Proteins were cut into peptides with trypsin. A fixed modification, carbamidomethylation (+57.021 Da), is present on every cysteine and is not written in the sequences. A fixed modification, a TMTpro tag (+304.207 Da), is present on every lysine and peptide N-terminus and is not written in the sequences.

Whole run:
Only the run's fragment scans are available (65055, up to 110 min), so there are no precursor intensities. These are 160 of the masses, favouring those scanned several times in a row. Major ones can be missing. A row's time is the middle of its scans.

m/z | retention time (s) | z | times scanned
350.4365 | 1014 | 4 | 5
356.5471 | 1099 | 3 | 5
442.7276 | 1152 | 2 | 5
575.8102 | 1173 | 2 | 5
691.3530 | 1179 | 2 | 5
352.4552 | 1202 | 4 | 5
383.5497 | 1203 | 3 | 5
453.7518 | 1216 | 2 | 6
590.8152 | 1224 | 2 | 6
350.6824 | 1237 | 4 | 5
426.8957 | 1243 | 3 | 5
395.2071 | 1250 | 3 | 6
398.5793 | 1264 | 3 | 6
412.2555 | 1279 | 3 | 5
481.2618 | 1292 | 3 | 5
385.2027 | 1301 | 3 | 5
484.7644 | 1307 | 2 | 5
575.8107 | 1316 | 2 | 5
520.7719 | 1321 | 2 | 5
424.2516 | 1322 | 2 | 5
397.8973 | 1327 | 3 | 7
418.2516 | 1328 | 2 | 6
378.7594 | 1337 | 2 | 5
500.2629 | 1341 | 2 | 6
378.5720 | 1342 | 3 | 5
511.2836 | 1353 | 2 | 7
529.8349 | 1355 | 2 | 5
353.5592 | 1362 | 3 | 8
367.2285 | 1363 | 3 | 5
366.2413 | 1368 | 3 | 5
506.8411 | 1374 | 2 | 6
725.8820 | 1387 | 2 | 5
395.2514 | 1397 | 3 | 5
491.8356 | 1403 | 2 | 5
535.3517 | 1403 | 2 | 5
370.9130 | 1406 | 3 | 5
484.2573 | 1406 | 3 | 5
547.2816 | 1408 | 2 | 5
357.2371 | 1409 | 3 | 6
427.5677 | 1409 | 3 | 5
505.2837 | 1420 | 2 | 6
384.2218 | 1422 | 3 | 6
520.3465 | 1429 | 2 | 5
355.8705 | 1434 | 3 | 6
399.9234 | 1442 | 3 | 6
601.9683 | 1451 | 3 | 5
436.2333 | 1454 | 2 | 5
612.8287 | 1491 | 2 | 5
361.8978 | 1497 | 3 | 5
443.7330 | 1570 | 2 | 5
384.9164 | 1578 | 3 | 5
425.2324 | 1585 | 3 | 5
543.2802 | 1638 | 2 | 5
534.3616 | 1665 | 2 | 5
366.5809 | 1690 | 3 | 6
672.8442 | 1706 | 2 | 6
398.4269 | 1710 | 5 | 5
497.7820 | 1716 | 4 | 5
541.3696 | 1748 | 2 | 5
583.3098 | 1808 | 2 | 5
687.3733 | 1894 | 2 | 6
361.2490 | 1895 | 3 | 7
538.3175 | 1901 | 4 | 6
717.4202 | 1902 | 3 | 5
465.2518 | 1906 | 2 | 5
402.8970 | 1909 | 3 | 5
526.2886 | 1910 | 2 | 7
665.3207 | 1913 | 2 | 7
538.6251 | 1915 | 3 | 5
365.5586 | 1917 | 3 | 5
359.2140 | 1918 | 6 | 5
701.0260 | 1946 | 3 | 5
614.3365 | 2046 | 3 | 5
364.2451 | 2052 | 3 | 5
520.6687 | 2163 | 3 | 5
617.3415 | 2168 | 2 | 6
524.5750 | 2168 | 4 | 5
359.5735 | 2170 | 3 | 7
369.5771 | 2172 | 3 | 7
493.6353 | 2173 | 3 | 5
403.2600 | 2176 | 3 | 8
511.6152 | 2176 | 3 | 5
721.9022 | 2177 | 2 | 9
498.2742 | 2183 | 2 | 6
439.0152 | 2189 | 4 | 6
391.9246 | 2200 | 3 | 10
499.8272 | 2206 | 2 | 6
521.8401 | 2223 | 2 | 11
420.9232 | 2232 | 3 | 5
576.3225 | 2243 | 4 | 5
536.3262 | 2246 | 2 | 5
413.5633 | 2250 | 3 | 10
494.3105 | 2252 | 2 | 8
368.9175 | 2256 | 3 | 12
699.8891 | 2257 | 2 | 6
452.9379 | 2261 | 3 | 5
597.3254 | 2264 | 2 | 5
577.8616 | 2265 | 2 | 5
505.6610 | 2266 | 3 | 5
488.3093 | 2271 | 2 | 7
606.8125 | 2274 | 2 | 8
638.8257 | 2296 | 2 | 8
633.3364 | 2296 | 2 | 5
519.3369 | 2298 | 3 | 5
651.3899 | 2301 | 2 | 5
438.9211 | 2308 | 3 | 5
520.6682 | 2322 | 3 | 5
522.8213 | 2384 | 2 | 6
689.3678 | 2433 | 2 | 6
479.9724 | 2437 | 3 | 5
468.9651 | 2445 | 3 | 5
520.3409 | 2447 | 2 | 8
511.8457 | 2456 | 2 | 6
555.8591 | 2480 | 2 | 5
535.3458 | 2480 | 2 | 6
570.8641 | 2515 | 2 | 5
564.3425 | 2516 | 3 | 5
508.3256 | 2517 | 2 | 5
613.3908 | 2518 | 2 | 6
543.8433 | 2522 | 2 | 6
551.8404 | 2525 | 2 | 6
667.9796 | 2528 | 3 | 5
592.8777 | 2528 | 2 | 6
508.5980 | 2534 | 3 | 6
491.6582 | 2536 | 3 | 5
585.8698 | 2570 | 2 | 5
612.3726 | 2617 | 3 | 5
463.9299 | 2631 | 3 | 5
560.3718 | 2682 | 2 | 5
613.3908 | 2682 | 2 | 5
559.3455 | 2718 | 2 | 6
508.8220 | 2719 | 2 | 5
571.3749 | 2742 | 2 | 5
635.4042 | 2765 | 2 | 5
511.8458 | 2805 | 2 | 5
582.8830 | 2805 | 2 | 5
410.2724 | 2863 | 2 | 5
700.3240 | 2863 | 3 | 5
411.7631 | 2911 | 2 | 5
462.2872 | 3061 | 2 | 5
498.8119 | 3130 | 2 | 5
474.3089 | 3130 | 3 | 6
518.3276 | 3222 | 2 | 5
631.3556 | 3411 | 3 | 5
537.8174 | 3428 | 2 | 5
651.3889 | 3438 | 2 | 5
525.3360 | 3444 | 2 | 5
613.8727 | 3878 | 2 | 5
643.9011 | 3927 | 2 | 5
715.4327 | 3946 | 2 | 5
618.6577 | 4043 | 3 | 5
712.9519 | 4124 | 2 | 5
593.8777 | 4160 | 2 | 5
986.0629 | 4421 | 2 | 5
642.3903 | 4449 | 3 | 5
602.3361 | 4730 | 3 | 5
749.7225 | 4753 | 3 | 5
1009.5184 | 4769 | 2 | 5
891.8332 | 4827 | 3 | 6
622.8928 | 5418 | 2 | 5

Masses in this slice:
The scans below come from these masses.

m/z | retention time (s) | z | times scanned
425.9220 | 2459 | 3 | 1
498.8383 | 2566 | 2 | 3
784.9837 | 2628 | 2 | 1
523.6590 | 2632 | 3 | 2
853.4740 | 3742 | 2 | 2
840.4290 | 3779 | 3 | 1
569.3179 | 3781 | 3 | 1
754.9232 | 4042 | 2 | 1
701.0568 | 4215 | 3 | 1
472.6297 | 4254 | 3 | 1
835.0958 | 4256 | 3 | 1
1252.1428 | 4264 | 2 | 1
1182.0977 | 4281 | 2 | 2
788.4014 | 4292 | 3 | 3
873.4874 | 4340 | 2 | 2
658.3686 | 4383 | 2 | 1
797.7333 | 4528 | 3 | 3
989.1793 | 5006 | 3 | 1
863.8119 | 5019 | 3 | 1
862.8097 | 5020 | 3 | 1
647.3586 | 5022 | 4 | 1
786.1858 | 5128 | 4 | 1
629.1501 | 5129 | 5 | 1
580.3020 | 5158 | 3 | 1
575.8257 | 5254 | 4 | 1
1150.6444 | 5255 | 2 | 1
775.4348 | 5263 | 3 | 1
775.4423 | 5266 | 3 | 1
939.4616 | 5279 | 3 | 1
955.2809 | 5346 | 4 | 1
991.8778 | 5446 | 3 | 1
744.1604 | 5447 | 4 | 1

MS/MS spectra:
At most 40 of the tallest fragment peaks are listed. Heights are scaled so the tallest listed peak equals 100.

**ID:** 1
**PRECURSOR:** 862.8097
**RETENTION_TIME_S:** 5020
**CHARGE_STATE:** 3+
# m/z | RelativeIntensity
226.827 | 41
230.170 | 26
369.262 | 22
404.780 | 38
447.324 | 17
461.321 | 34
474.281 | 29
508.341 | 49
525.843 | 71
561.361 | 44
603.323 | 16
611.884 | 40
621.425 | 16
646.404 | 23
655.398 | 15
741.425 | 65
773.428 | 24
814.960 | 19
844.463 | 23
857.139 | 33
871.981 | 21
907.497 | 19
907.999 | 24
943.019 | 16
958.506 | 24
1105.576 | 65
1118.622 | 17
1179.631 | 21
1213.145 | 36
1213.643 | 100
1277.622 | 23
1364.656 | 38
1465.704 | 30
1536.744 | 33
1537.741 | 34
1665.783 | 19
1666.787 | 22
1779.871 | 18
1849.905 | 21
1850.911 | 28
Sequence: KALEATSGDFNAAVEWLR
Conf.: 0.99
Labelled peaks: b(1)++ 369.262, b(2)++ 404.780, b(3)++ 461.321, y(3)+ 474.281, b(4)++ 525.843, b(5)++ 561.361, y(4)+ 603.323, b(6)++ 611.884, b(7)++ 655.398, b(9)++ 741.425, y(6)+ 773.428, b(10)++ 814.960, y(7)+ 844.463, prec-NH3+++ 857.139, b(11)++ 871.981, b(12)++ 907.497, b(12)++ isotope 907.999, b(13)++ 943.019, y(8)+ 958.506, y(9)+ 1105.576, y(11)+ 1277.622, y(12)+ 1364.656, y(13)+ 1465.704, y(14)+ 1536.744, y(14)+ isotope 1537.741, y(15)+ 1665.783, y(15)+ isotope 1666.787, y(17)+ 1849.905, y(17)+ isotope 1850.911

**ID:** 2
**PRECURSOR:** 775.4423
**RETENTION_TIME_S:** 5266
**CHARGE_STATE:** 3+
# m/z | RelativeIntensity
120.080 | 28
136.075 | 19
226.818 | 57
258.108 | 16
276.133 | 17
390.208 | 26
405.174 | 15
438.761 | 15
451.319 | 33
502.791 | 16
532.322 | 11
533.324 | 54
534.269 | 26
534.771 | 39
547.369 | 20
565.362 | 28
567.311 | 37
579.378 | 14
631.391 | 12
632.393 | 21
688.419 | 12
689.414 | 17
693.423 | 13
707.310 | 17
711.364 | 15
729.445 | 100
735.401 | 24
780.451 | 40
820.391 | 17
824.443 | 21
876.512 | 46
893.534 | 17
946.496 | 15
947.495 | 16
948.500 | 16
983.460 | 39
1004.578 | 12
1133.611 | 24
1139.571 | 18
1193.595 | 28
Sequence: DIPVFQEVAQLSQNK
Conf.: 0.99
Labelled peaks: imm(F) 120.080, int. QE 258.108, int. FQ 276.133, int. FQE 405.174, y(5)-NH3++ 438.761, y(1)+ 451.319, y(6)-NH3++ 502.791, b(2)+ 533.324, y(2)+ 565.362, y(3)+ 693.423, b(4)+ 729.445, y(4)+ 780.451, b(5)+ 876.512, y(5)+ 893.534, b(6)+ 1004.578, b(7)+ 1133.611
Probably co-isolated: EVVGPSFNPIYIMADSGAR/3 at m/z 776.40, with y(4)+ 390.208, b(3)+ 632.393, b(4)+ 689.414, y(7)+ 707.310, y(8)+ 820.391, y(9)+ 983.460, y(11)+ 1193.595

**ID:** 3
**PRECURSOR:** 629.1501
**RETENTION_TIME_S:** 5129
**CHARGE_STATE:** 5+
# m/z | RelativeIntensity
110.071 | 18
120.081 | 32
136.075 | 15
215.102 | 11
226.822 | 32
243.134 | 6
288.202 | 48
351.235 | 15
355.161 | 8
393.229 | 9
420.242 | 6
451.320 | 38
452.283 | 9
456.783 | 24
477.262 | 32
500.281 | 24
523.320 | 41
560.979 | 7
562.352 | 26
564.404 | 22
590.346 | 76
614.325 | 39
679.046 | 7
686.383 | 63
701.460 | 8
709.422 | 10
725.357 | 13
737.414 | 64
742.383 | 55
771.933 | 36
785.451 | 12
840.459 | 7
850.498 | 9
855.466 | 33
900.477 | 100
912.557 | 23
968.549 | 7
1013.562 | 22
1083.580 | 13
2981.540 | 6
Sequence: DGIFLEQLELHPEQYLPNHLK
Conf.: 0.99
Labelled peaks: imm(H) 110.071, imm(F) 120.081, imm(Y) 136.075, int. LE 243.134, y(3)++ 351.235, int. PEQ 355.161, b(1)+ 420.242, y(1)+ 451.320, y(5)++ 456.783, b(2)+ 477.262, a(3)+ 562.352, y(2)+ 564.404, b(3)+ 590.346, y(14)+++ 679.046, y(3)+ 701.460, a(4)+ 709.422, b(4)+ 737.414, y(10)++ 771.933, y(11)++ 840.459, b(5)+ 850.498, y(5)+ 912.557

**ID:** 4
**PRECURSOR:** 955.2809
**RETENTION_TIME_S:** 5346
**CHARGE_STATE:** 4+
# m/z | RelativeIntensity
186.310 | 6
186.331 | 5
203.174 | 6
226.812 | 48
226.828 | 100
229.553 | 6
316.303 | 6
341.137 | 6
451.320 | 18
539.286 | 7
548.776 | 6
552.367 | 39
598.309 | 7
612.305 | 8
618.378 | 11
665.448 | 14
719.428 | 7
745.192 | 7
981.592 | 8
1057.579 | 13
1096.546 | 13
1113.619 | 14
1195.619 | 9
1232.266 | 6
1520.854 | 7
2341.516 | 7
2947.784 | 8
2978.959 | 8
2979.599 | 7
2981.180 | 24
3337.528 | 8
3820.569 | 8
Sequence: EALTFDDVLLVPAHSTVLPNTADLSTQLTK
Conf.: 0.90
Labelled peaks: y(1)+ 451.320, y(2)+ 552.367, b(3)+ 618.378, y(3)+ 665.448, b(4)+ 719.428, y(6)+ 981.592, b(7)+ 1096.546, b(18)++ 1113.619, b(8)+ 1195.619, b(11)+ 1520.854

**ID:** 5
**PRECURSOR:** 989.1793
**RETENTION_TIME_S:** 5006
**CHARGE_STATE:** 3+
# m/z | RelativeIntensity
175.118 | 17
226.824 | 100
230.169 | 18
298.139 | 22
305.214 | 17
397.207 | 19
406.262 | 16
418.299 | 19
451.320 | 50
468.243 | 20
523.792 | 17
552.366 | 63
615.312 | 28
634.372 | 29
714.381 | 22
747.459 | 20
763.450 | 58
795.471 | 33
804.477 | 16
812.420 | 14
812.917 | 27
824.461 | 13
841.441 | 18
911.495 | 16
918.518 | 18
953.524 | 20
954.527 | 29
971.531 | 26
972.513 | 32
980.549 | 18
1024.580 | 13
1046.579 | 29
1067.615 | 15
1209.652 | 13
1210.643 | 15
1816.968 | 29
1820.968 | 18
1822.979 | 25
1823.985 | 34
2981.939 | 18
Sequence: LSELGNQYSNNVLDATM[Oxidation]GWTK
Conf.: 0.99
Labelled peaks: intact tag 305.214, b(1)+ 418.299, y(1)+ 451.320, y(2)+ 552.366, y(8)++ 615.312, b(3)+ 634.372, b(4)+ 747.459, y(4)+ 795.471, b(5)+ 804.477, b(6)+ 918.518, b(7)+ 1046.579, b(8)+ 1209.652

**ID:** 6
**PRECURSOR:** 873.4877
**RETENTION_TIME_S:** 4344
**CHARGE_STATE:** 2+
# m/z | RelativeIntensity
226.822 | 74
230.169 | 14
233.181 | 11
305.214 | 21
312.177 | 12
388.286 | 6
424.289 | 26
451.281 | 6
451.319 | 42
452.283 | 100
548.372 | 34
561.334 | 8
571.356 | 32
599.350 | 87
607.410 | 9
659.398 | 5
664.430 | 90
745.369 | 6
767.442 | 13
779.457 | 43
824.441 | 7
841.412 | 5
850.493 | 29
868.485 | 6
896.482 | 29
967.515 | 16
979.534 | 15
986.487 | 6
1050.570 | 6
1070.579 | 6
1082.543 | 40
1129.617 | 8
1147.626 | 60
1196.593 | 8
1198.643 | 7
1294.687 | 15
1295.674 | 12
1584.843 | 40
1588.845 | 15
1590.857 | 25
Sequence: FFPAEAN[Deamidated]GGVK
Conf.: 0.99
Labelled peaks: intact tag 305.214, a(1)+ 424.289, y(1)+ 451.319, b(1)+ 452.283, a(2)+ 571.356, b(2)+ 599.350, y(3)+ 607.410, y(4)+ 664.430, b(4)+ 767.442, y(5)+ 779.457, y(6)+ 850.493, a(5)+ 868.485, b(5)+ 896.482, b(6)+ 967.515, y(7)+ 979.534, y(8)+ 1050.570, b(7)+ 1082.543, y(9)-H2O+ 1129.617, y(9)+ 1147.626, b(9)+ 1196.593, y(10)+ 1294.687

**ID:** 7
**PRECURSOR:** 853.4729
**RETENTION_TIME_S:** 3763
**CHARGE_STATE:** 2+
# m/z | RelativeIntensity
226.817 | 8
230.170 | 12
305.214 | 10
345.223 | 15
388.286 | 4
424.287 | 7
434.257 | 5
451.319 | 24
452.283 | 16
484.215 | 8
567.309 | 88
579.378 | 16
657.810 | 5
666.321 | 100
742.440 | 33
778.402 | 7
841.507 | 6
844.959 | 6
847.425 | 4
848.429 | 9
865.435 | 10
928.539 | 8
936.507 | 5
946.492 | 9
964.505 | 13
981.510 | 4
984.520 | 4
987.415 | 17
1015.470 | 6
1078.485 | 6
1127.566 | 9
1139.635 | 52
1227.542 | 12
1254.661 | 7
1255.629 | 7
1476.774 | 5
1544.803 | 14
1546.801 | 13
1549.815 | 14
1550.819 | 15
Sequence: FDPNSVYQK
Conf.: 0.99
Labelled peaks: intact tag 305.214, a(1)+ 424.287, y(1)+ 451.319, b(1)+ 452.283, b(2)+ 567.309, y(2)+ 579.378, y(3)+ 742.440, b(4)+ 778.402, y(4)+ 841.507, prec-NH3++ 844.959, b(5)-H2O+ 847.425, b(5)+ 865.435, y(5)+ 928.539, a(6)+ 936.507, b(6)-H2O+ 946.492, b(6)+ 964.505, b(7)+ 1127.566, y(7)+ 1139.635, y(8)+ 1254.661, b(8)+ 1255.629
Probably co-isolated: EMGYTEPDPRDDLSGMDVAR/3 at m/z 853.40, with y(3)+ 345.223, y(8)+ 848.429, b(6)+ 1015.470, y(10)+ 1078.485, b(8)+ 1227.542

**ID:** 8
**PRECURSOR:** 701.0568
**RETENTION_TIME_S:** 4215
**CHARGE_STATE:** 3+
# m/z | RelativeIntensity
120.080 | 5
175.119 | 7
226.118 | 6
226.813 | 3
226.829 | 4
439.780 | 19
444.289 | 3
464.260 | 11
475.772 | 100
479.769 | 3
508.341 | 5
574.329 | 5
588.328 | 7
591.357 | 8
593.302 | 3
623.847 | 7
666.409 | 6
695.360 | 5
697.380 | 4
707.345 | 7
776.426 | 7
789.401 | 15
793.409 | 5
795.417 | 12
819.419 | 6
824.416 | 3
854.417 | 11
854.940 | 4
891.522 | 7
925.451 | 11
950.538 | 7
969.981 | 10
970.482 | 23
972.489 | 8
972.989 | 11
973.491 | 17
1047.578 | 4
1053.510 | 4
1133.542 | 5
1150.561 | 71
Sequence: VWEGVTAYPQSAGK
Conf.: 0.90
Labelled peaks: y(2)+ 508.341, y(4)+ 666.409, b(4)+ 776.426, y(6)+ 891.522, b(7)+ 1047.578
Probably co-isolated: RFLNDPQAFNEAFAR/3 at m/z 700.70, with y(1)+ 175.119, y(4)+ 464.260, y(5)+ 593.302, y(6)+ 707.345, y(7)+ 854.417, y(8)+ 925.451, b(5)+ 950.538, y(9)+ 1053.510, y(10)+ 1150.561

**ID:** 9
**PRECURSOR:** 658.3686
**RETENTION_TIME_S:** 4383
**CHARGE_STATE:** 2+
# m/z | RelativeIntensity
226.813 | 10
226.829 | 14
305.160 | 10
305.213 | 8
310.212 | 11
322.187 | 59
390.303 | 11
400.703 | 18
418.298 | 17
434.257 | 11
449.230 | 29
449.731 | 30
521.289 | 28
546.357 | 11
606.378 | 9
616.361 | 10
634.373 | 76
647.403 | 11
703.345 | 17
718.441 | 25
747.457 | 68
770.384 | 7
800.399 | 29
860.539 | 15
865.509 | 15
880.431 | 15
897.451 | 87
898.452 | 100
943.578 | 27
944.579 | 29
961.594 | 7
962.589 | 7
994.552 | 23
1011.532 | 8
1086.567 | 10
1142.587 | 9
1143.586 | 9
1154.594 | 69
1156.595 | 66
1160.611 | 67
Sequence: IQTAFEFR
Conf.: 0.99
Labelled peaks: y(2)-NH3+ 305.160, intact tag 305.213, y(2)+ 322.187, a(1)+ 390.303, b(1)+ 418.298, b(2)+ 546.357, b(3)+ 647.403, b(4)+ 718.441, y(6)+ 770.384, b(5)+ 865.509, y(7)-H2O+ 880.431, b(6)+ 994.552
Probably co-isolated: ESILLTIPPGSQAGQR/3 at m/z 657.71, with b(2)+ 521.289, b(3)+ 634.373, y(7)+ 703.345, b(4)+ 747.457, y(8)+ 800.399, b(5)+ 860.539, y(9)+ 897.451, b(6)+ 961.594

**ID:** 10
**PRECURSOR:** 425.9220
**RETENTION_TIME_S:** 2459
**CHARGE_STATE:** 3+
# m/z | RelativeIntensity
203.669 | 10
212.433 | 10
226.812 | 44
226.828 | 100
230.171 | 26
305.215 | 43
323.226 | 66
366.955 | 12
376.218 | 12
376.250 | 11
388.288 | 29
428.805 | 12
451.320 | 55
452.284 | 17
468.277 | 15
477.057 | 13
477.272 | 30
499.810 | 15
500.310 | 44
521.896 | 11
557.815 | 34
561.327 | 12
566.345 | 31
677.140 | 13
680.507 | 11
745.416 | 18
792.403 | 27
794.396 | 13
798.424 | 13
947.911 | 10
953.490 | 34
Sequence: not identified

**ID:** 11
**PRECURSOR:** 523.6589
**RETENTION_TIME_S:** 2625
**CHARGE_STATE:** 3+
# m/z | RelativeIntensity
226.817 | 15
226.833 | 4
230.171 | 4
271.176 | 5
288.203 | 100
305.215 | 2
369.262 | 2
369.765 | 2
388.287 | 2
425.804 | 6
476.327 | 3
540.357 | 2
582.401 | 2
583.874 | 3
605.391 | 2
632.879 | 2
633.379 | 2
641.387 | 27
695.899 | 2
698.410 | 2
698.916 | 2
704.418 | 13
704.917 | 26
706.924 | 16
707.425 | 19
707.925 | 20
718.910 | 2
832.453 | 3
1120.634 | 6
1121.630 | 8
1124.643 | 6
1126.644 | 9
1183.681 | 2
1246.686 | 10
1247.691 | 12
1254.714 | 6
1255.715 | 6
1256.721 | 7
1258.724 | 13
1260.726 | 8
Sequence: KLTQSDIR
Conf.: 0.99
Labelled peaks: y(2)-NH3+ 271.176, y(2)+ 288.203, intact tag 305.215, b(1)++ 369.262, b(2)++ 425.804, b(3)++ 476.327, b(4)++ 540.357, b(5)++ 583.874, b(6)-NH3++ 632.879, b(6)-NH3++ isotope 633.379, b(6)++ 641.387, y(7)+ 832.453

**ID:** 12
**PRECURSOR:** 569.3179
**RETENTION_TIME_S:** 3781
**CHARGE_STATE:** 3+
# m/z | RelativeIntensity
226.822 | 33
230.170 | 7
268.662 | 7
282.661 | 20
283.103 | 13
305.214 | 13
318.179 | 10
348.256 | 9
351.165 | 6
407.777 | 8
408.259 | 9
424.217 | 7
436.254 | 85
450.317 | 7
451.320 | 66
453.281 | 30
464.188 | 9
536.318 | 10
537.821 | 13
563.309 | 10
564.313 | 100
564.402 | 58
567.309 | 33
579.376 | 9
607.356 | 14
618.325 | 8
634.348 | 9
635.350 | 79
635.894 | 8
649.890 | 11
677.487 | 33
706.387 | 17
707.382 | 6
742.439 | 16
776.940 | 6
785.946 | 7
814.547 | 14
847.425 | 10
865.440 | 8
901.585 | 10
The same neutral mass as scan 7, at another charge and at about the same time. Recurring here: scan 7's b(2)+, b(5)+, y(1)+, y(2)+ and y(3)+.
Sequence: FDPNSVYQK
Conf.: 0.99
Labelled peaks: intact tag 305.214, y(1)+ 451.320, prec-H2O+++ 563.309, b(2)+ 567.309, y(2)+ 579.376, y(3)+ 742.439, b(5)-H2O+ 847.425, b(5)+ 865.440

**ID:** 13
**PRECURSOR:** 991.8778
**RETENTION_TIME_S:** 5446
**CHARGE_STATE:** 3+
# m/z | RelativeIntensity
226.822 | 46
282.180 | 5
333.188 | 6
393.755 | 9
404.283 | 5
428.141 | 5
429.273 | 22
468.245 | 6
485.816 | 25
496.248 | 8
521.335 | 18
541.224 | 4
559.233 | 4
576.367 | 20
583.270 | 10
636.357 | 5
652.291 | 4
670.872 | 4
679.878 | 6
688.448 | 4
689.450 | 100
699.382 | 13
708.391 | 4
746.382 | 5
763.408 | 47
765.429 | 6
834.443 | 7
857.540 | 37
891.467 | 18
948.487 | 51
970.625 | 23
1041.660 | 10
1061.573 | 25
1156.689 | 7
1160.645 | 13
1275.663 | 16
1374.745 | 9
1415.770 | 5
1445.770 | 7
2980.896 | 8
Sequence: VTALPAIADDSGLAVDVLGGAPGIYSAR
Conf.: 0.99
Labelled peaks: int. ALP 282.180, y(3)+ 333.188, b(1)+ 404.283, int. PAIAD 468.245, y(4)+ 496.248, b(3)+ 576.367, int. PAIADD 583.270, b(4)+ 689.450, y(7)-NH3+ 746.382, y(7)+ 763.408, y(8)+ 834.443, b(6)+ 857.540, y(9)+ 891.467, y(10)+ 948.487, b(7)+ 970.625, b(8)+ 1041.660, y(11)+ 1061.573, b(9)+ 1156.689, y(12)+ 1160.645, y(13)+ 1275.663, y(14)+ 1374.745, b(12)+ 1415.770, y(15)+ 1445.770

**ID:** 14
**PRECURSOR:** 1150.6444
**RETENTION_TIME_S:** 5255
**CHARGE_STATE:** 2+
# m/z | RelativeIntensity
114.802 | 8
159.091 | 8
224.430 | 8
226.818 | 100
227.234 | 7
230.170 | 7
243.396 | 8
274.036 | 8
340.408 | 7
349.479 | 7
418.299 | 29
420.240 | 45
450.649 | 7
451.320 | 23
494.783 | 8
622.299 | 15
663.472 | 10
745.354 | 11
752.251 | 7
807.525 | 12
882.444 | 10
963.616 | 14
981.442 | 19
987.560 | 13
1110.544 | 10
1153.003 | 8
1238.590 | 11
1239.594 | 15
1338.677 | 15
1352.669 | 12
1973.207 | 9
Sequence: DPFMSIDQVGVGSLVK
Conf.: 0.99
Labelled peaks: b(1)+ 420.240, y(1)+ 451.320, y(3)+ 663.472, y(5)+ 807.525, y(7)+ 963.616, b(7)+ 1110.544

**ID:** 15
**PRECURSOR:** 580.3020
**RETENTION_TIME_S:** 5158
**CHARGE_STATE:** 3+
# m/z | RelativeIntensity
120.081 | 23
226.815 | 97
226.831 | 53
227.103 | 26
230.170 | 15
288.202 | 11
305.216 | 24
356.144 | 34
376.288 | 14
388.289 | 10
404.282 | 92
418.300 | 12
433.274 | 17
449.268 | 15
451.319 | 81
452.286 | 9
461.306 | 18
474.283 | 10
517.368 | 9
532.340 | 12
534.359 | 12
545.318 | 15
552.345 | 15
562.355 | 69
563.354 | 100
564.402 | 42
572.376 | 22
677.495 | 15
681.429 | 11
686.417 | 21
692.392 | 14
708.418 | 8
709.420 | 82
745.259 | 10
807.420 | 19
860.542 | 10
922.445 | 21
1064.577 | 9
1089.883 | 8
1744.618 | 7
Sequence: VPANMDDFAWLR
Conf.: 0.99
Labelled peaks: imm(F) 120.081, y(2)+ 288.202, intact tag 305.216, a(1)+ 376.288, b(1)+ 404.282, y(3)+ 474.283, y(4)+ 545.318, b(3)+ 572.376, b(4)+ 686.417, y(5)+ 692.392, y(6)+ 807.420, y(7)+ 922.445

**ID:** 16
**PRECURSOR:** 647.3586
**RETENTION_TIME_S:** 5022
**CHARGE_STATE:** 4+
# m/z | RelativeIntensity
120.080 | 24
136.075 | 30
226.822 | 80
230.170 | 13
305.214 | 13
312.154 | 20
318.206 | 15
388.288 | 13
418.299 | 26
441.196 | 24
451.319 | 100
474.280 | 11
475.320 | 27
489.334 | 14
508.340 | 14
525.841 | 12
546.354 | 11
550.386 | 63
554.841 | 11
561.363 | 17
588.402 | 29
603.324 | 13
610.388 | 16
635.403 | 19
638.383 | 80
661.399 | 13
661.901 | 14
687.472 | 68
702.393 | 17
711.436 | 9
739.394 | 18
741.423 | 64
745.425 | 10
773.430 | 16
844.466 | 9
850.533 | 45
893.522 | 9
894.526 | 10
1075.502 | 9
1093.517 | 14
The same neutral mass as scan 1, at another charge and at about the same time. Recurring here: scan 1's b(4)++, b(5)++, b(9)++, y(3)+, y(4)+, y(6)+ and y(7)+.
Sequence: KALEATSGDFNAAVEWLR
Conf.: 0.90
Labelled peaks: imm(F) 120.080, intact tag 305.214, y(3)+ 474.280, b(4)++ 525.841, b(5)++ 561.363, y(4)+ 603.324, y(5)+ 702.393, b(9)++ 741.423, y(6)+ 773.430, y(7)+ 844.466
Probably co-isolated: LAVVYPVDEVVK/3 at m/z 647.06, with y(1)+ 451.319, b(2)+ 489.334, y(2)+ 550.386, b(3)+ 588.402, b(4)+ 687.472, b(5)+ 850.533, y(5)+ 893.522

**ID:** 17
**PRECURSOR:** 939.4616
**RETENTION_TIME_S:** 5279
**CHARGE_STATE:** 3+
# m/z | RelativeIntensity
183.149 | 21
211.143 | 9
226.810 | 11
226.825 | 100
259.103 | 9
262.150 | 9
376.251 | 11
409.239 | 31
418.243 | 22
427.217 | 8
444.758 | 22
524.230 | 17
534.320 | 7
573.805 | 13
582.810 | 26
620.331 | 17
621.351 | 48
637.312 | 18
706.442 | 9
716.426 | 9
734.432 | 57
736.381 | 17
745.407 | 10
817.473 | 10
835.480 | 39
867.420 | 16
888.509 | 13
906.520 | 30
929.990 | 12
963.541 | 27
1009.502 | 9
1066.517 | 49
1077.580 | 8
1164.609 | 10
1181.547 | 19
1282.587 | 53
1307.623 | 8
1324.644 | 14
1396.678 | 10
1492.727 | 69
Sequence: ATGSITAGNSCPITDGAAMVLMMSR
Conf.: 0.99
Labelled peaks: int. PI-CO 183.149, int. PI 211.143, int. GNS 259.103, y(2)+ 262.150, b(1)+ 376.251, int. PITD 427.217, y(4)+ 524.230, b(3)+ 534.320, b(4)+ 621.351, y(5)+ 637.312, a(5)+ 706.442, b(5)-H2O+ 716.426, b(5)+ 734.432, y(6)+ 736.381, b(6)-H2O+ 817.473, b(6)+ 835.480, y(7)+ 867.420, b(7)-H2O+ 888.509, b(7)+ 906.520, b(8)+ 963.541, y(9)+ 1009.502, y(10)+ 1066.517, b(9)+ 1077.580, b(10)+ 1164.609, y(11)+ 1181.547, y(12)+ 1282.587, b(11)-NH3+ 1307.623, b(11)+ 1324.644, y(14)+ 1492.727

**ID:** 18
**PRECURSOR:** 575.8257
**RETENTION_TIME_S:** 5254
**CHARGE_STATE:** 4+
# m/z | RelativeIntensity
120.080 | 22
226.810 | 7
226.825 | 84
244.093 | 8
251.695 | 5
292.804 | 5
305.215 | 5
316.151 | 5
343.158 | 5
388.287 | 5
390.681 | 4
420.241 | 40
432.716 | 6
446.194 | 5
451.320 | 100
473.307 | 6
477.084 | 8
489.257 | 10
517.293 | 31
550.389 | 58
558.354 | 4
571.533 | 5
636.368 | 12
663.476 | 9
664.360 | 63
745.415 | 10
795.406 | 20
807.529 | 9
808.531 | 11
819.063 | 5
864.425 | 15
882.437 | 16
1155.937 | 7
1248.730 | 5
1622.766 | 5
The same neutral mass as scan 14, in a different charge state and at about the same time. Shared peaks include scan 14's b(1)+, y(1)+, y(3)+ and y(5)+.
Sequence: DPFMSIDQVGVGSLVK
Conf.: 0.99
Labelled peaks: imm(F) 120.080, int. DQ 244.093, intact tag 305.215, int. SID 316.151, b(1)+ 420.241, y(1)+ 451.320, y(7)-H2O++ 473.307, b(2)+ 517.293, y(2)+ 550.389, a(3)+ 636.368, y(3)+ 663.476, b(3)+ 664.360, b(4)+ 795.406, y(5)+ 807.529, b(5)-H2O+ 864.425, b(5)+ 882.437

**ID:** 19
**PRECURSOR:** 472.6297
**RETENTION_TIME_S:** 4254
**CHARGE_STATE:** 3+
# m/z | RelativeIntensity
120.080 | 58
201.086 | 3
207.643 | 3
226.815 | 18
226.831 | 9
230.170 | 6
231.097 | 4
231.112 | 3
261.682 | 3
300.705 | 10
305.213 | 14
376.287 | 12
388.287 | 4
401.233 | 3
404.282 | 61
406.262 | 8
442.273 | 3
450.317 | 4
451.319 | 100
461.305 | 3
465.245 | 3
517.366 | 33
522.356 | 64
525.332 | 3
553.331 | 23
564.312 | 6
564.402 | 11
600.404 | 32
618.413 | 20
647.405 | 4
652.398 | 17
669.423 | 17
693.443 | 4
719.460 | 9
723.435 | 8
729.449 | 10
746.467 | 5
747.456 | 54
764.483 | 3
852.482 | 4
Sequence: VITEFAK
Conf.: 0.95
Labelled peaks: imm(F) 120.080, int. TE 231.097, y(2)++ 261.682, intact tag 305.213, a(1)+ 376.287, b(1)+ 404.282, y(1)+ 451.319, b(2)+ 517.366, y(2)+ 522.356, b(3)-H2O+ 600.404, b(3)+ 618.413, y(3)-NH3+ 652.398, y(3)+ 669.423, a(4)+ 719.460, b(4)-H2O+ 729.449, b(4)+ 747.456

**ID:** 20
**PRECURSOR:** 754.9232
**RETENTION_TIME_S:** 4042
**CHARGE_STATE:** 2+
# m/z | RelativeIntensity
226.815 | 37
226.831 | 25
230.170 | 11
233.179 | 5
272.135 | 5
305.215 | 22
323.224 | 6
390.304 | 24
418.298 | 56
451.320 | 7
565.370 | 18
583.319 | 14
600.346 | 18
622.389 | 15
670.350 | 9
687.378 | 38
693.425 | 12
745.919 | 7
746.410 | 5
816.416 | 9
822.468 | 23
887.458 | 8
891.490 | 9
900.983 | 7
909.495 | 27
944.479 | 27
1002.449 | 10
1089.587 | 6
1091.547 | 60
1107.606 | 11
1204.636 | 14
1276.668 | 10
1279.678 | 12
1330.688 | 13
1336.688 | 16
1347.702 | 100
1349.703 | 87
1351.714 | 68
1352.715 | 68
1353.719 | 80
Sequence: LFGAESPTLNR
Conf.: 0.65
Not ruled out: IFGAESPTLNR, probability 0.35
I/L variants: identical fragment masses.
Labelled peaks, taking the likeliest candidate: y(2)-NH3+ 272.135, intact tag 305.215, a(1)+ 390.304, b(1)+ 418.298, b(2)+ 565.370, y(5)-NH3+ 583.319, y(5)+ 600.346, b(3)+ 622.389, y(6)-NH3+ 670.350, y(6)+ 687.378, b(4)+ 693.425, prec-H2O++ 745.919, prec-NH3++ 746.410, y(7)+ 816.416, b(5)+ 822.468, y(8)+ 887.458, b(6)-H2O+ 891.490, b(6)+ 909.495, y(9)+ 944.479, b(8)-H2O+ 1089.587, y(10)+ 1091.547, b(8)+ 1107.606

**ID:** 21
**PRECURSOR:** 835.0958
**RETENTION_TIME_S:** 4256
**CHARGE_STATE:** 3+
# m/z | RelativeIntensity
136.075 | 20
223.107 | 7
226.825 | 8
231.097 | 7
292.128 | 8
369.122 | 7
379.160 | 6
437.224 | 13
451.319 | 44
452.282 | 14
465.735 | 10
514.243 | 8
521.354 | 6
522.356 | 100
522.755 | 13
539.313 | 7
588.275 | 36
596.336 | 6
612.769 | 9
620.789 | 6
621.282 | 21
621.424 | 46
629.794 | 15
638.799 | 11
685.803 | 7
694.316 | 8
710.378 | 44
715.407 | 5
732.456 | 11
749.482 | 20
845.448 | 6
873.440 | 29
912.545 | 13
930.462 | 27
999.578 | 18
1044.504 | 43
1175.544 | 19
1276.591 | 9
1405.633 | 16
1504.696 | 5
Sequence: FSGNYGNMTEVSYQVAK
Conf.: 0.99
Labelled peaks: imm(Y) 136.075, int. TE 231.097, int. YQ 292.128, int. SYQ 379.160, y(1)+ 451.319, b(1)+ 452.282, y(2)+ 522.356, b(2)+ 539.313, b(3)+ 596.336, y(3)+ 621.424, b(4)+ 710.378, y(4)-NH3+ 732.456, y(4)+ 749.482, a(5)+ 845.448, b(5)+ 873.440, y(5)+ 912.545, b(6)+ 930.462, y(6)+ 999.578, b(7)+ 1044.504, b(8)+ 1175.544, b(9)+ 1276.591, b(10)+ 1405.633, b(11)+ 1504.696

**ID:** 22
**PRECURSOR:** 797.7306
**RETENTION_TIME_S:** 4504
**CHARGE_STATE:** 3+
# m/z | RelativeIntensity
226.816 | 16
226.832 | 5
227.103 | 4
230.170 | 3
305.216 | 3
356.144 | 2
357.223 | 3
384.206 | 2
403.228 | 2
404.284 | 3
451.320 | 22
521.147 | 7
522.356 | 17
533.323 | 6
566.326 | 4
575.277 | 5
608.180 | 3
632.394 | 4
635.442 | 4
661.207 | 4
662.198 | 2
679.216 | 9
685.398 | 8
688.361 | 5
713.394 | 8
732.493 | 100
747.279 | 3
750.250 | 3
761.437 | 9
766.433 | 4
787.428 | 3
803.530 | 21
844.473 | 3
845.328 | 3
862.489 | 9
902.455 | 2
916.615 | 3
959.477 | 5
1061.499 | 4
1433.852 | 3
Sequence: VEVETPEENTGDVIGDLS[Formyl]R
Conf.: 0.85
Labelled peaks: intact tag 305.216, y(3)+ 403.228, b(1)+ 404.284, b(2)+ 533.323, y(5)+ 575.277, b(3)+ 632.394, y(6)+ 688.361, b(4)+ 761.437, y(7)+ 787.428, b(5)-H2O+ 844.473, b(5)+ 862.489, y(8)+ 902.455, y(9)+ 959.477

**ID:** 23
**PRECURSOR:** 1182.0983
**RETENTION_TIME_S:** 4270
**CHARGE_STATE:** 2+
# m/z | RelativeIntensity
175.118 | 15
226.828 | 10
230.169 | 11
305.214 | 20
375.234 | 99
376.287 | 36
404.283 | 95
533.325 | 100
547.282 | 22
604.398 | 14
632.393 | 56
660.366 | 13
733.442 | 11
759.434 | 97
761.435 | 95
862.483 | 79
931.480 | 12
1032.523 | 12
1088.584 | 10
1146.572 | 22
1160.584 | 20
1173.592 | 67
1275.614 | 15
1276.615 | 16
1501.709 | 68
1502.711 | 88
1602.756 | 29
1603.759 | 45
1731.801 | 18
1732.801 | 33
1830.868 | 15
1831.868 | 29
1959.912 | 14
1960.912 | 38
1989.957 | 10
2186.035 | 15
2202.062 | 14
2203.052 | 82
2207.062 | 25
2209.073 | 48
Relative to scan 22, the neutral mass is about 27.99 Da lighter. The peaks in common include that scan's b(1)+, b(2)+, b(3)+, b(4)+ and b(5)+. Shifted by that mass: scan 22's y(3)+ to 375.234, y(5)+ to 547.282, y(6)+ to 660.366, y(7)+ to 759.434, y(9)+ to 931.480.
Sequence: VEVETPEENTGDVIGDLSR
Conf.: 0.99
Labelled peaks: y(1)+ 175.118, intact tag 305.214, y(3)+ 375.234, a(1)+ 376.287, b(1)+ 404.283, b(2)+ 533.325, y(5)+ 547.282, a(3)+ 604.398, b(3)+ 632.393, y(6)+ 660.366, a(4)+ 733.442, y(7)+ 759.434, b(4)+ 761.435, b(5)+ 862.483, y(9)+ 931.480, y(10)+ 1032.523, b(7)+ 1088.584, y(11)+ 1146.572, prec-NH3++ 1173.592, y(12)+ 1275.614, y(12)+ isotope 1276.615, y(14)+ 1501.709, y(14)+ isotope 1502.711, y(15)+ 1602.756, y(15)+ isotope 1603.759, y(16)+ 1731.801, y(16)+ isotope 1732.801, y(17)+ 1830.868, y(17)+ isotope 1831.868, y(18)+ 1959.912

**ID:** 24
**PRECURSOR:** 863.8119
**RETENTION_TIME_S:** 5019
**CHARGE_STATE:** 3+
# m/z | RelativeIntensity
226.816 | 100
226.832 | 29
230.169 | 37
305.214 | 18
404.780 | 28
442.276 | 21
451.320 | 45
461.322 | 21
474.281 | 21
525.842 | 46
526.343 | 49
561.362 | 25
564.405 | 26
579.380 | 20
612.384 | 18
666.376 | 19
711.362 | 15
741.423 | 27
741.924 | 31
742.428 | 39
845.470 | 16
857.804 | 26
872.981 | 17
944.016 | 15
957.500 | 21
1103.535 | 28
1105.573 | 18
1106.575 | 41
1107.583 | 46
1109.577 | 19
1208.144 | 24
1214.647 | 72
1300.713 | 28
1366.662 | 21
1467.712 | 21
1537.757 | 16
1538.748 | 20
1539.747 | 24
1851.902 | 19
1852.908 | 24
Sequence: KALEATSGDFNAAVEWLR picked at isotope +3
Conf.: 0.85
Labelled peaks: intact tag 305.214, b(2)++ 404.780, b(3)++ 461.322, y(3)+ 474.281, b(4)++ 525.842, b(4)++ isotope 526.343, b(5)++ 561.362, b(9)++ 741.423, b(9)++ isotope 741.924, b(9)++ 2nd isotope 742.428, y(9)+ 1105.573, y(9)+ isotope 1106.575, y(9)+ 2nd isotope 1107.583

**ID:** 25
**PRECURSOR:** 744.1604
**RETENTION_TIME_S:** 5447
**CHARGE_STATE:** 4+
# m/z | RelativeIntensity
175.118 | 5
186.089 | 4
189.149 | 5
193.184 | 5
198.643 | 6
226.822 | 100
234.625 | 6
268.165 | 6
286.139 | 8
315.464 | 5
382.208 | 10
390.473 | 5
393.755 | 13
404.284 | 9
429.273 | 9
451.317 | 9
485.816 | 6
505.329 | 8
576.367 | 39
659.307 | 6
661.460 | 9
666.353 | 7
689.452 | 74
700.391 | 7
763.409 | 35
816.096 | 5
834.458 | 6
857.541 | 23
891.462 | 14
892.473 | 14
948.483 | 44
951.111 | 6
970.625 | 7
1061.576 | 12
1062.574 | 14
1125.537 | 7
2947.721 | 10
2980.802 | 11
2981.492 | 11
Same neutral mass as scan 13, in a different charge state and at about the same time. Recurring here: scan 13's b(3)+, b(4)+, b(6)+, b(7)+, y(7)+, y(9)+, y(10)+ and y(11)+.
Sequence: VTALPAIADDSGLAVDVLGGAPGIYSAR
Conf.: 0.90
Labelled peaks: y(1)+ 175.118, int. GGA 186.089, int. PGI 268.165, int. AVD 286.139, y(7)++ 382.208, b(1)+ 404.284, b(2)+ 505.329, b(3)+ 576.367, a(4)+ 661.460, y(6)+ 666.353, b(4)+ 689.452, y(7)+ 763.409, b(6)+ 857.541, y(9)+ 891.462, y(9)+ isotope 892.473, y(10)+ 948.483, b(7)+ 970.625, y(11)+ 1061.576, y(11)+ isotope 1062.574

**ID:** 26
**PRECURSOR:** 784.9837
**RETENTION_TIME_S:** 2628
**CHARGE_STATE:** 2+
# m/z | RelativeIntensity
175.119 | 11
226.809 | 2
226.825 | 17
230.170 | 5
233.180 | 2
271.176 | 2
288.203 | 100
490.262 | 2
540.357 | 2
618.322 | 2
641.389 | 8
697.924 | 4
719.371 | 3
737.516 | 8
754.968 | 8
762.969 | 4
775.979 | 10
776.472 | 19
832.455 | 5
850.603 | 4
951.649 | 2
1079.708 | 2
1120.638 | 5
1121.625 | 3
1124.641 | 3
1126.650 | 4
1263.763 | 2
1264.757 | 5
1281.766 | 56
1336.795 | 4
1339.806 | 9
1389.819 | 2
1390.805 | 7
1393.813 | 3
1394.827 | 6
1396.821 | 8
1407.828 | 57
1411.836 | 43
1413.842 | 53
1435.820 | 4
The same neutral mass as scan 11, in a different charge state and at about the same time. Shared peaks include that scan's b(4)++, b(6)++, y(2)+ and y(7)+.
Sequence: KLTQSDIR
Conf.: 0.99
Labelled peaks: y(1)+ 175.119, y(2)-NH3+ 271.176, y(2)+ 288.203, y(4)+ 490.262, b(4)++ 540.357, y(5)+ 618.322, b(6)++ 641.389, b(7)++ 697.924, y(6)+ 719.371, b(1)+ 737.516, prec-H2O++ 775.979, prec-NH3++ 776.472, y(7)+ 832.455, b(2)+ 850.603, b(3)+ 951.649, b(4)+ 1079.708, b(6)-H2O+ 1263.763, b(6)+ 1281.766

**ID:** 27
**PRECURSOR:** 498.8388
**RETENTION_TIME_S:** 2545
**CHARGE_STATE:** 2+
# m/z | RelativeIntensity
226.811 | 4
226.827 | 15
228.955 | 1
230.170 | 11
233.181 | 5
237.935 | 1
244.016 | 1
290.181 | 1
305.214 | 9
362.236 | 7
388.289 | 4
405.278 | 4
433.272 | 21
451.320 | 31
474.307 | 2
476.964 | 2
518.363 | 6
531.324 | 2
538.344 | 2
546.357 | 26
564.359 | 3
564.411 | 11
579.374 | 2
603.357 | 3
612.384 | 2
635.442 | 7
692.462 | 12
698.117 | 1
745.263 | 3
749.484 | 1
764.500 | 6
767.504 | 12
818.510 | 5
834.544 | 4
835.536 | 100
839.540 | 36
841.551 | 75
Sequence: unassigned

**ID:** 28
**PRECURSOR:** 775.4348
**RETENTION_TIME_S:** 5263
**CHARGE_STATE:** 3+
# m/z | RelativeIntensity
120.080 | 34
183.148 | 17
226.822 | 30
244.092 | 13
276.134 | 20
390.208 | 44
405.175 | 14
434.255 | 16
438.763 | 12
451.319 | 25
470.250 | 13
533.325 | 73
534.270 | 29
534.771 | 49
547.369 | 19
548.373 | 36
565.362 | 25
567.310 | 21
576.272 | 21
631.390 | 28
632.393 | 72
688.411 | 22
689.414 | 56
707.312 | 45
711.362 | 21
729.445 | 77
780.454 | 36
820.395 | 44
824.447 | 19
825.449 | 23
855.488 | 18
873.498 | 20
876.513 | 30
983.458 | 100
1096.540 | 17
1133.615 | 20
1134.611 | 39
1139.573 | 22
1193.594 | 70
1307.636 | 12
The same precursor as scan 2 and at about the same time. The peaks in common include scan 2's b(2)+, b(4)+, b(5)+, b(7)+, y(1)+, y(2)+ and y(4)+.
Sequence: DIPVFQEVAQLSQNK
Conf.: 0.90
Labelled peaks: imm(F) 120.080, int. FQE 405.175, y(5)-NH3++ 438.763, y(1)+ 451.319, b(2)+ 533.325, y(2)+ 565.362, b(4)+ 729.445, y(4)+ 780.454, b(5)+ 876.513, b(7)+ 1133.615

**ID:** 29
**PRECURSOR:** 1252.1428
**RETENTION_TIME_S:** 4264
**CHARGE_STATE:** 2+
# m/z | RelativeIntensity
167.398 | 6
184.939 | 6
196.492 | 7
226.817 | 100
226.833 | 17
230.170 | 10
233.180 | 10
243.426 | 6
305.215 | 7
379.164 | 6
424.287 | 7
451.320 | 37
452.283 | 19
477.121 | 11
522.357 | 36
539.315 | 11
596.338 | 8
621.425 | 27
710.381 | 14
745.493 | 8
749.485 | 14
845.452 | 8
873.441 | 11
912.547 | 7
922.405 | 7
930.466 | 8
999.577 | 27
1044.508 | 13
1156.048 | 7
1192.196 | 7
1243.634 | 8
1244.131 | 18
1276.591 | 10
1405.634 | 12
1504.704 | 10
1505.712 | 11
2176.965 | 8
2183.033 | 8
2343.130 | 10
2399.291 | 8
The same neutral mass as scan 21, in a different charge state and at about the same time. Recurring here: that scan's b(10)+, b(11)+, y(1)+, y(2)+, y(3)+, y(4)+, y(5)+ and y(6)+.
Sequence: FSGNYGNMTEVSYQVAK
Conf.: 0.99
Labelled peaks: intact tag 305.215, int. SYQ 379.164, a(1)+ 424.287, y(1)+ 451.320, b(1)+ 452.283, y(2)+ 522.357, b(2)+ 539.315, b(3)+ 596.338, y(3)+ 621.425, b(4)+ 710.381, y(4)+ 749.485, a(5)+ 845.452, b(5)+ 873.441, y(5)+ 912.547, b(6)+ 930.466, y(6)+ 999.577, b(7)+ 1044.508, prec-NH3++ 1243.634, prec-NH3++ isotope 1244.131, b(9)+ 1276.591, b(10)+ 1405.634, b(11)+ 1504.704, b(11)+ isotope 1505.712

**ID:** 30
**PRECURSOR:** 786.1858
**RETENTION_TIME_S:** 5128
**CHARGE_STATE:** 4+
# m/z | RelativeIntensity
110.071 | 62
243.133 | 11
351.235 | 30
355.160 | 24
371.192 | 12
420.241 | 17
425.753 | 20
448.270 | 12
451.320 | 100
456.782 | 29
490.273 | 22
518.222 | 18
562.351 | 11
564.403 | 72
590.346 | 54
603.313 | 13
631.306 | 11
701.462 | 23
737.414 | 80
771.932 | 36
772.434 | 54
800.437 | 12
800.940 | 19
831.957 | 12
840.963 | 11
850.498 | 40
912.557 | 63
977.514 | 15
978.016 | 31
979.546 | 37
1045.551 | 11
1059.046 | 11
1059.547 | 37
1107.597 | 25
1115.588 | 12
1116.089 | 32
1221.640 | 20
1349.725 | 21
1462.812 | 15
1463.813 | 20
Same neutral mass as scan 3, at another charge and at about the same time. Shared peaks include that scan's b(5)+, y(1)+, y(2)+, y(3)+, y(3)++, y(5)+, y(5)++ and y(10)++.
Sequence: DGIFLEQLELHPEQYLPNHLK
Conf.: 0.99
Labelled peaks: imm(H) 110.071, int. LE 243.133, y(3)++ 351.235, int. PEQ 355.160, int. LEQ 371.192, b(1)+ 420.241, y(5)-NH3++ 448.270, y(1)+ 451.320, y(5)++ 456.782, int. PEQY 518.222, a(3)+ 562.351, y(2)+ 564.403, b(3)+ 590.346, int. PEQYL 631.306, y(3)+ 701.462, b(4)+ 737.414, y(10)++ 771.932, y(10)++ isotope 772.434, b(11)++ 800.437, b(11)++ isotope 800.940, y(11)-NH3++ 831.957, b(5)+ 850.498, y(5)+ 912.557, b(14)++ 977.514, b(14)++ isotope 978.016, b(6)+ 979.546, b(15)++ 1059.046, b(7)+ 1107.597, b(16)++ 1115.588, b(16)++ isotope 1116.089, b(9)+ 1349.725, b(10)+ 1462.812, b(10)+ isotope 1463.813

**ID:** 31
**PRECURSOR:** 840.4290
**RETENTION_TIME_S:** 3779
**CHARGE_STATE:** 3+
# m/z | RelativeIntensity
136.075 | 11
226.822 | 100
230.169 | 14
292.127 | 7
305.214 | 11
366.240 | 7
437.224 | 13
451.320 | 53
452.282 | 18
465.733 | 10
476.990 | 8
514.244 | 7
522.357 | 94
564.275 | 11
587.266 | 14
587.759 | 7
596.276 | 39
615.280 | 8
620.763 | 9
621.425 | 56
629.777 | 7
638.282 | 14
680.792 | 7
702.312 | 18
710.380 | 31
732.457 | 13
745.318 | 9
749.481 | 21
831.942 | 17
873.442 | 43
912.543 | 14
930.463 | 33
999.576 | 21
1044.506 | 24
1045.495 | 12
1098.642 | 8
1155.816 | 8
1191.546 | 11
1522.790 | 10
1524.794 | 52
Against scan 29, the neutral mass is about 15.99 Da heavier. The peaks in common include that scan's b(6)+, b(7)+, y(1)+, y(2)+, y(3)+, y(4)+, y(5)+ and y(6)+.
Sequence: FSGNYGNM[Oxidation]TEVSYQVAK
Conf.: 0.99
Labelled peaks: imm(Y) 136.075, int. YQ 292.127, intact tag 305.214, y(1)+ 451.320, b(1)+ 452.282, y(2)+ 522.357, y(3)+ 621.425, b(4)+ 710.380, y(4)-NH3+ 732.457, y(4)+ 749.481, b(5)+ 873.442, y(5)+ 912.543, b(6)+ 930.463, y(6)+ 999.576, b(7)+ 1044.506, y(7)+ 1098.642, b(8)+ 1191.546

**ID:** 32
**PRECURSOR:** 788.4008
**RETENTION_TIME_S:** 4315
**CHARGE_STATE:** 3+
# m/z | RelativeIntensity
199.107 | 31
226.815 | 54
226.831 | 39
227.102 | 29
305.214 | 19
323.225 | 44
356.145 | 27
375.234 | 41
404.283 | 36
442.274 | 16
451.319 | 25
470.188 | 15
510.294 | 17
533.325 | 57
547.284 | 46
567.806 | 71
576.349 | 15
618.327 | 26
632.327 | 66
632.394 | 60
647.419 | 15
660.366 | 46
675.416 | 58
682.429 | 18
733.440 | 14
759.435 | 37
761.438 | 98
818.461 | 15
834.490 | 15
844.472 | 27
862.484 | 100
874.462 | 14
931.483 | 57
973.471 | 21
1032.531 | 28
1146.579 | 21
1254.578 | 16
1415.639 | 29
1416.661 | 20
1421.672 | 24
Same neutral mass as scan 23, in a different charge state. Recurring here: scan 23's b(5)+, y(3)+, y(5)+, y(6)+, y(7)+, y(9)+, y(10)+ and y(11)+.
Sequence: VEVETPEENTGDVIGDLSR
Conf.: 0.99
Labelled peaks: int. TP 199.107, int. PE 227.102, intact tag 305.214, int. PEE 356.145, y(3)+ 375.234, b(1)+ 404.283, int. PEEN 470.188, b(2)+ 533.325, y(5)+ 547.284, b(3)+ 632.394, y(6)+ 660.366, a(4)+ 733.440, y(7)+ 759.435, b(4)+ 761.438, a(5)+ 834.490, b(5)-H2O+ 844.472, b(5)+ 862.484, y(8)+ 874.462, y(9)+ 931.483, y(10)+ 1032.531, y(11)+ 1146.579

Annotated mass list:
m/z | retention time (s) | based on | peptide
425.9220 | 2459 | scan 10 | unlabelled
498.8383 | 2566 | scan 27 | unlabelled
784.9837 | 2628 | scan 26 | KLTQSDIR
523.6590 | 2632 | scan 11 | KLTQSDIR
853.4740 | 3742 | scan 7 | FDPNSVYQK
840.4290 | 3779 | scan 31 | FSGNYGNM[Oxidation]TEVSYQVAK
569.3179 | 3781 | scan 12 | FDPNSVYQK
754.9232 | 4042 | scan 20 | LFGAESPTLNR (I or L uncertain)
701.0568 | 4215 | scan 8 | VWEGVTAYPQSAGK
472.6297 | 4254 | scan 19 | VITEFAK
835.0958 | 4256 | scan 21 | FSGNYGNMTEVSYQVAK
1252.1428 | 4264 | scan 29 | FSGNYGNMTEVSYQVAK
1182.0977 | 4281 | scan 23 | VEVETPEENTGDVIGDLSR
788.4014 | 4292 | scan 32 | VEVETPEENTGDVIGDLSR
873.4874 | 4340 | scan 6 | FFPAEAN[Deamidated]GGVK
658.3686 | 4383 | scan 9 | IQTAFEFR
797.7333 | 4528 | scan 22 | VEVETPEENTGDVIGDLS[Formyl]R
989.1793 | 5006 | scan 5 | LSELGNQYSNNVLDATM[Oxidation]GWTK
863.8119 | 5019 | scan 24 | KALEATSGDFNAAVEWLR picked at isotope +3
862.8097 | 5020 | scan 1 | KALEATSGDFNAAVEWLR
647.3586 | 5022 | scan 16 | KALEATSGDFNAAVEWLR
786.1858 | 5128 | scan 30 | DGIFLEQLELHPEQYLPNHLK
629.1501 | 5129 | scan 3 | DGIFLEQLELHPEQYLPNHLK
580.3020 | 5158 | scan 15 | VPANMDDFAWLR
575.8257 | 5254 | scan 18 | DPFMSIDQVGVGSLVK
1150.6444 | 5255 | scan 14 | DPFMSIDQVGVGSLVK
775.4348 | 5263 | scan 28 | DIPVFQEVAQLSQNK
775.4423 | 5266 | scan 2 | DIPVFQEVAQLSQNK
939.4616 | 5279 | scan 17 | ATGSITAGNSCPITDGAAMVLMMSR
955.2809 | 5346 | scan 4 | EALTFDDVLLVPAHSTVLPNTADLSTQLTK
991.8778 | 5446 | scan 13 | VTALPAIADDSGLAVDVLGGAPGIYSAR
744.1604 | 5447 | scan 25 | VTALPAIADDSGLAVDVLGGAPGIYSAR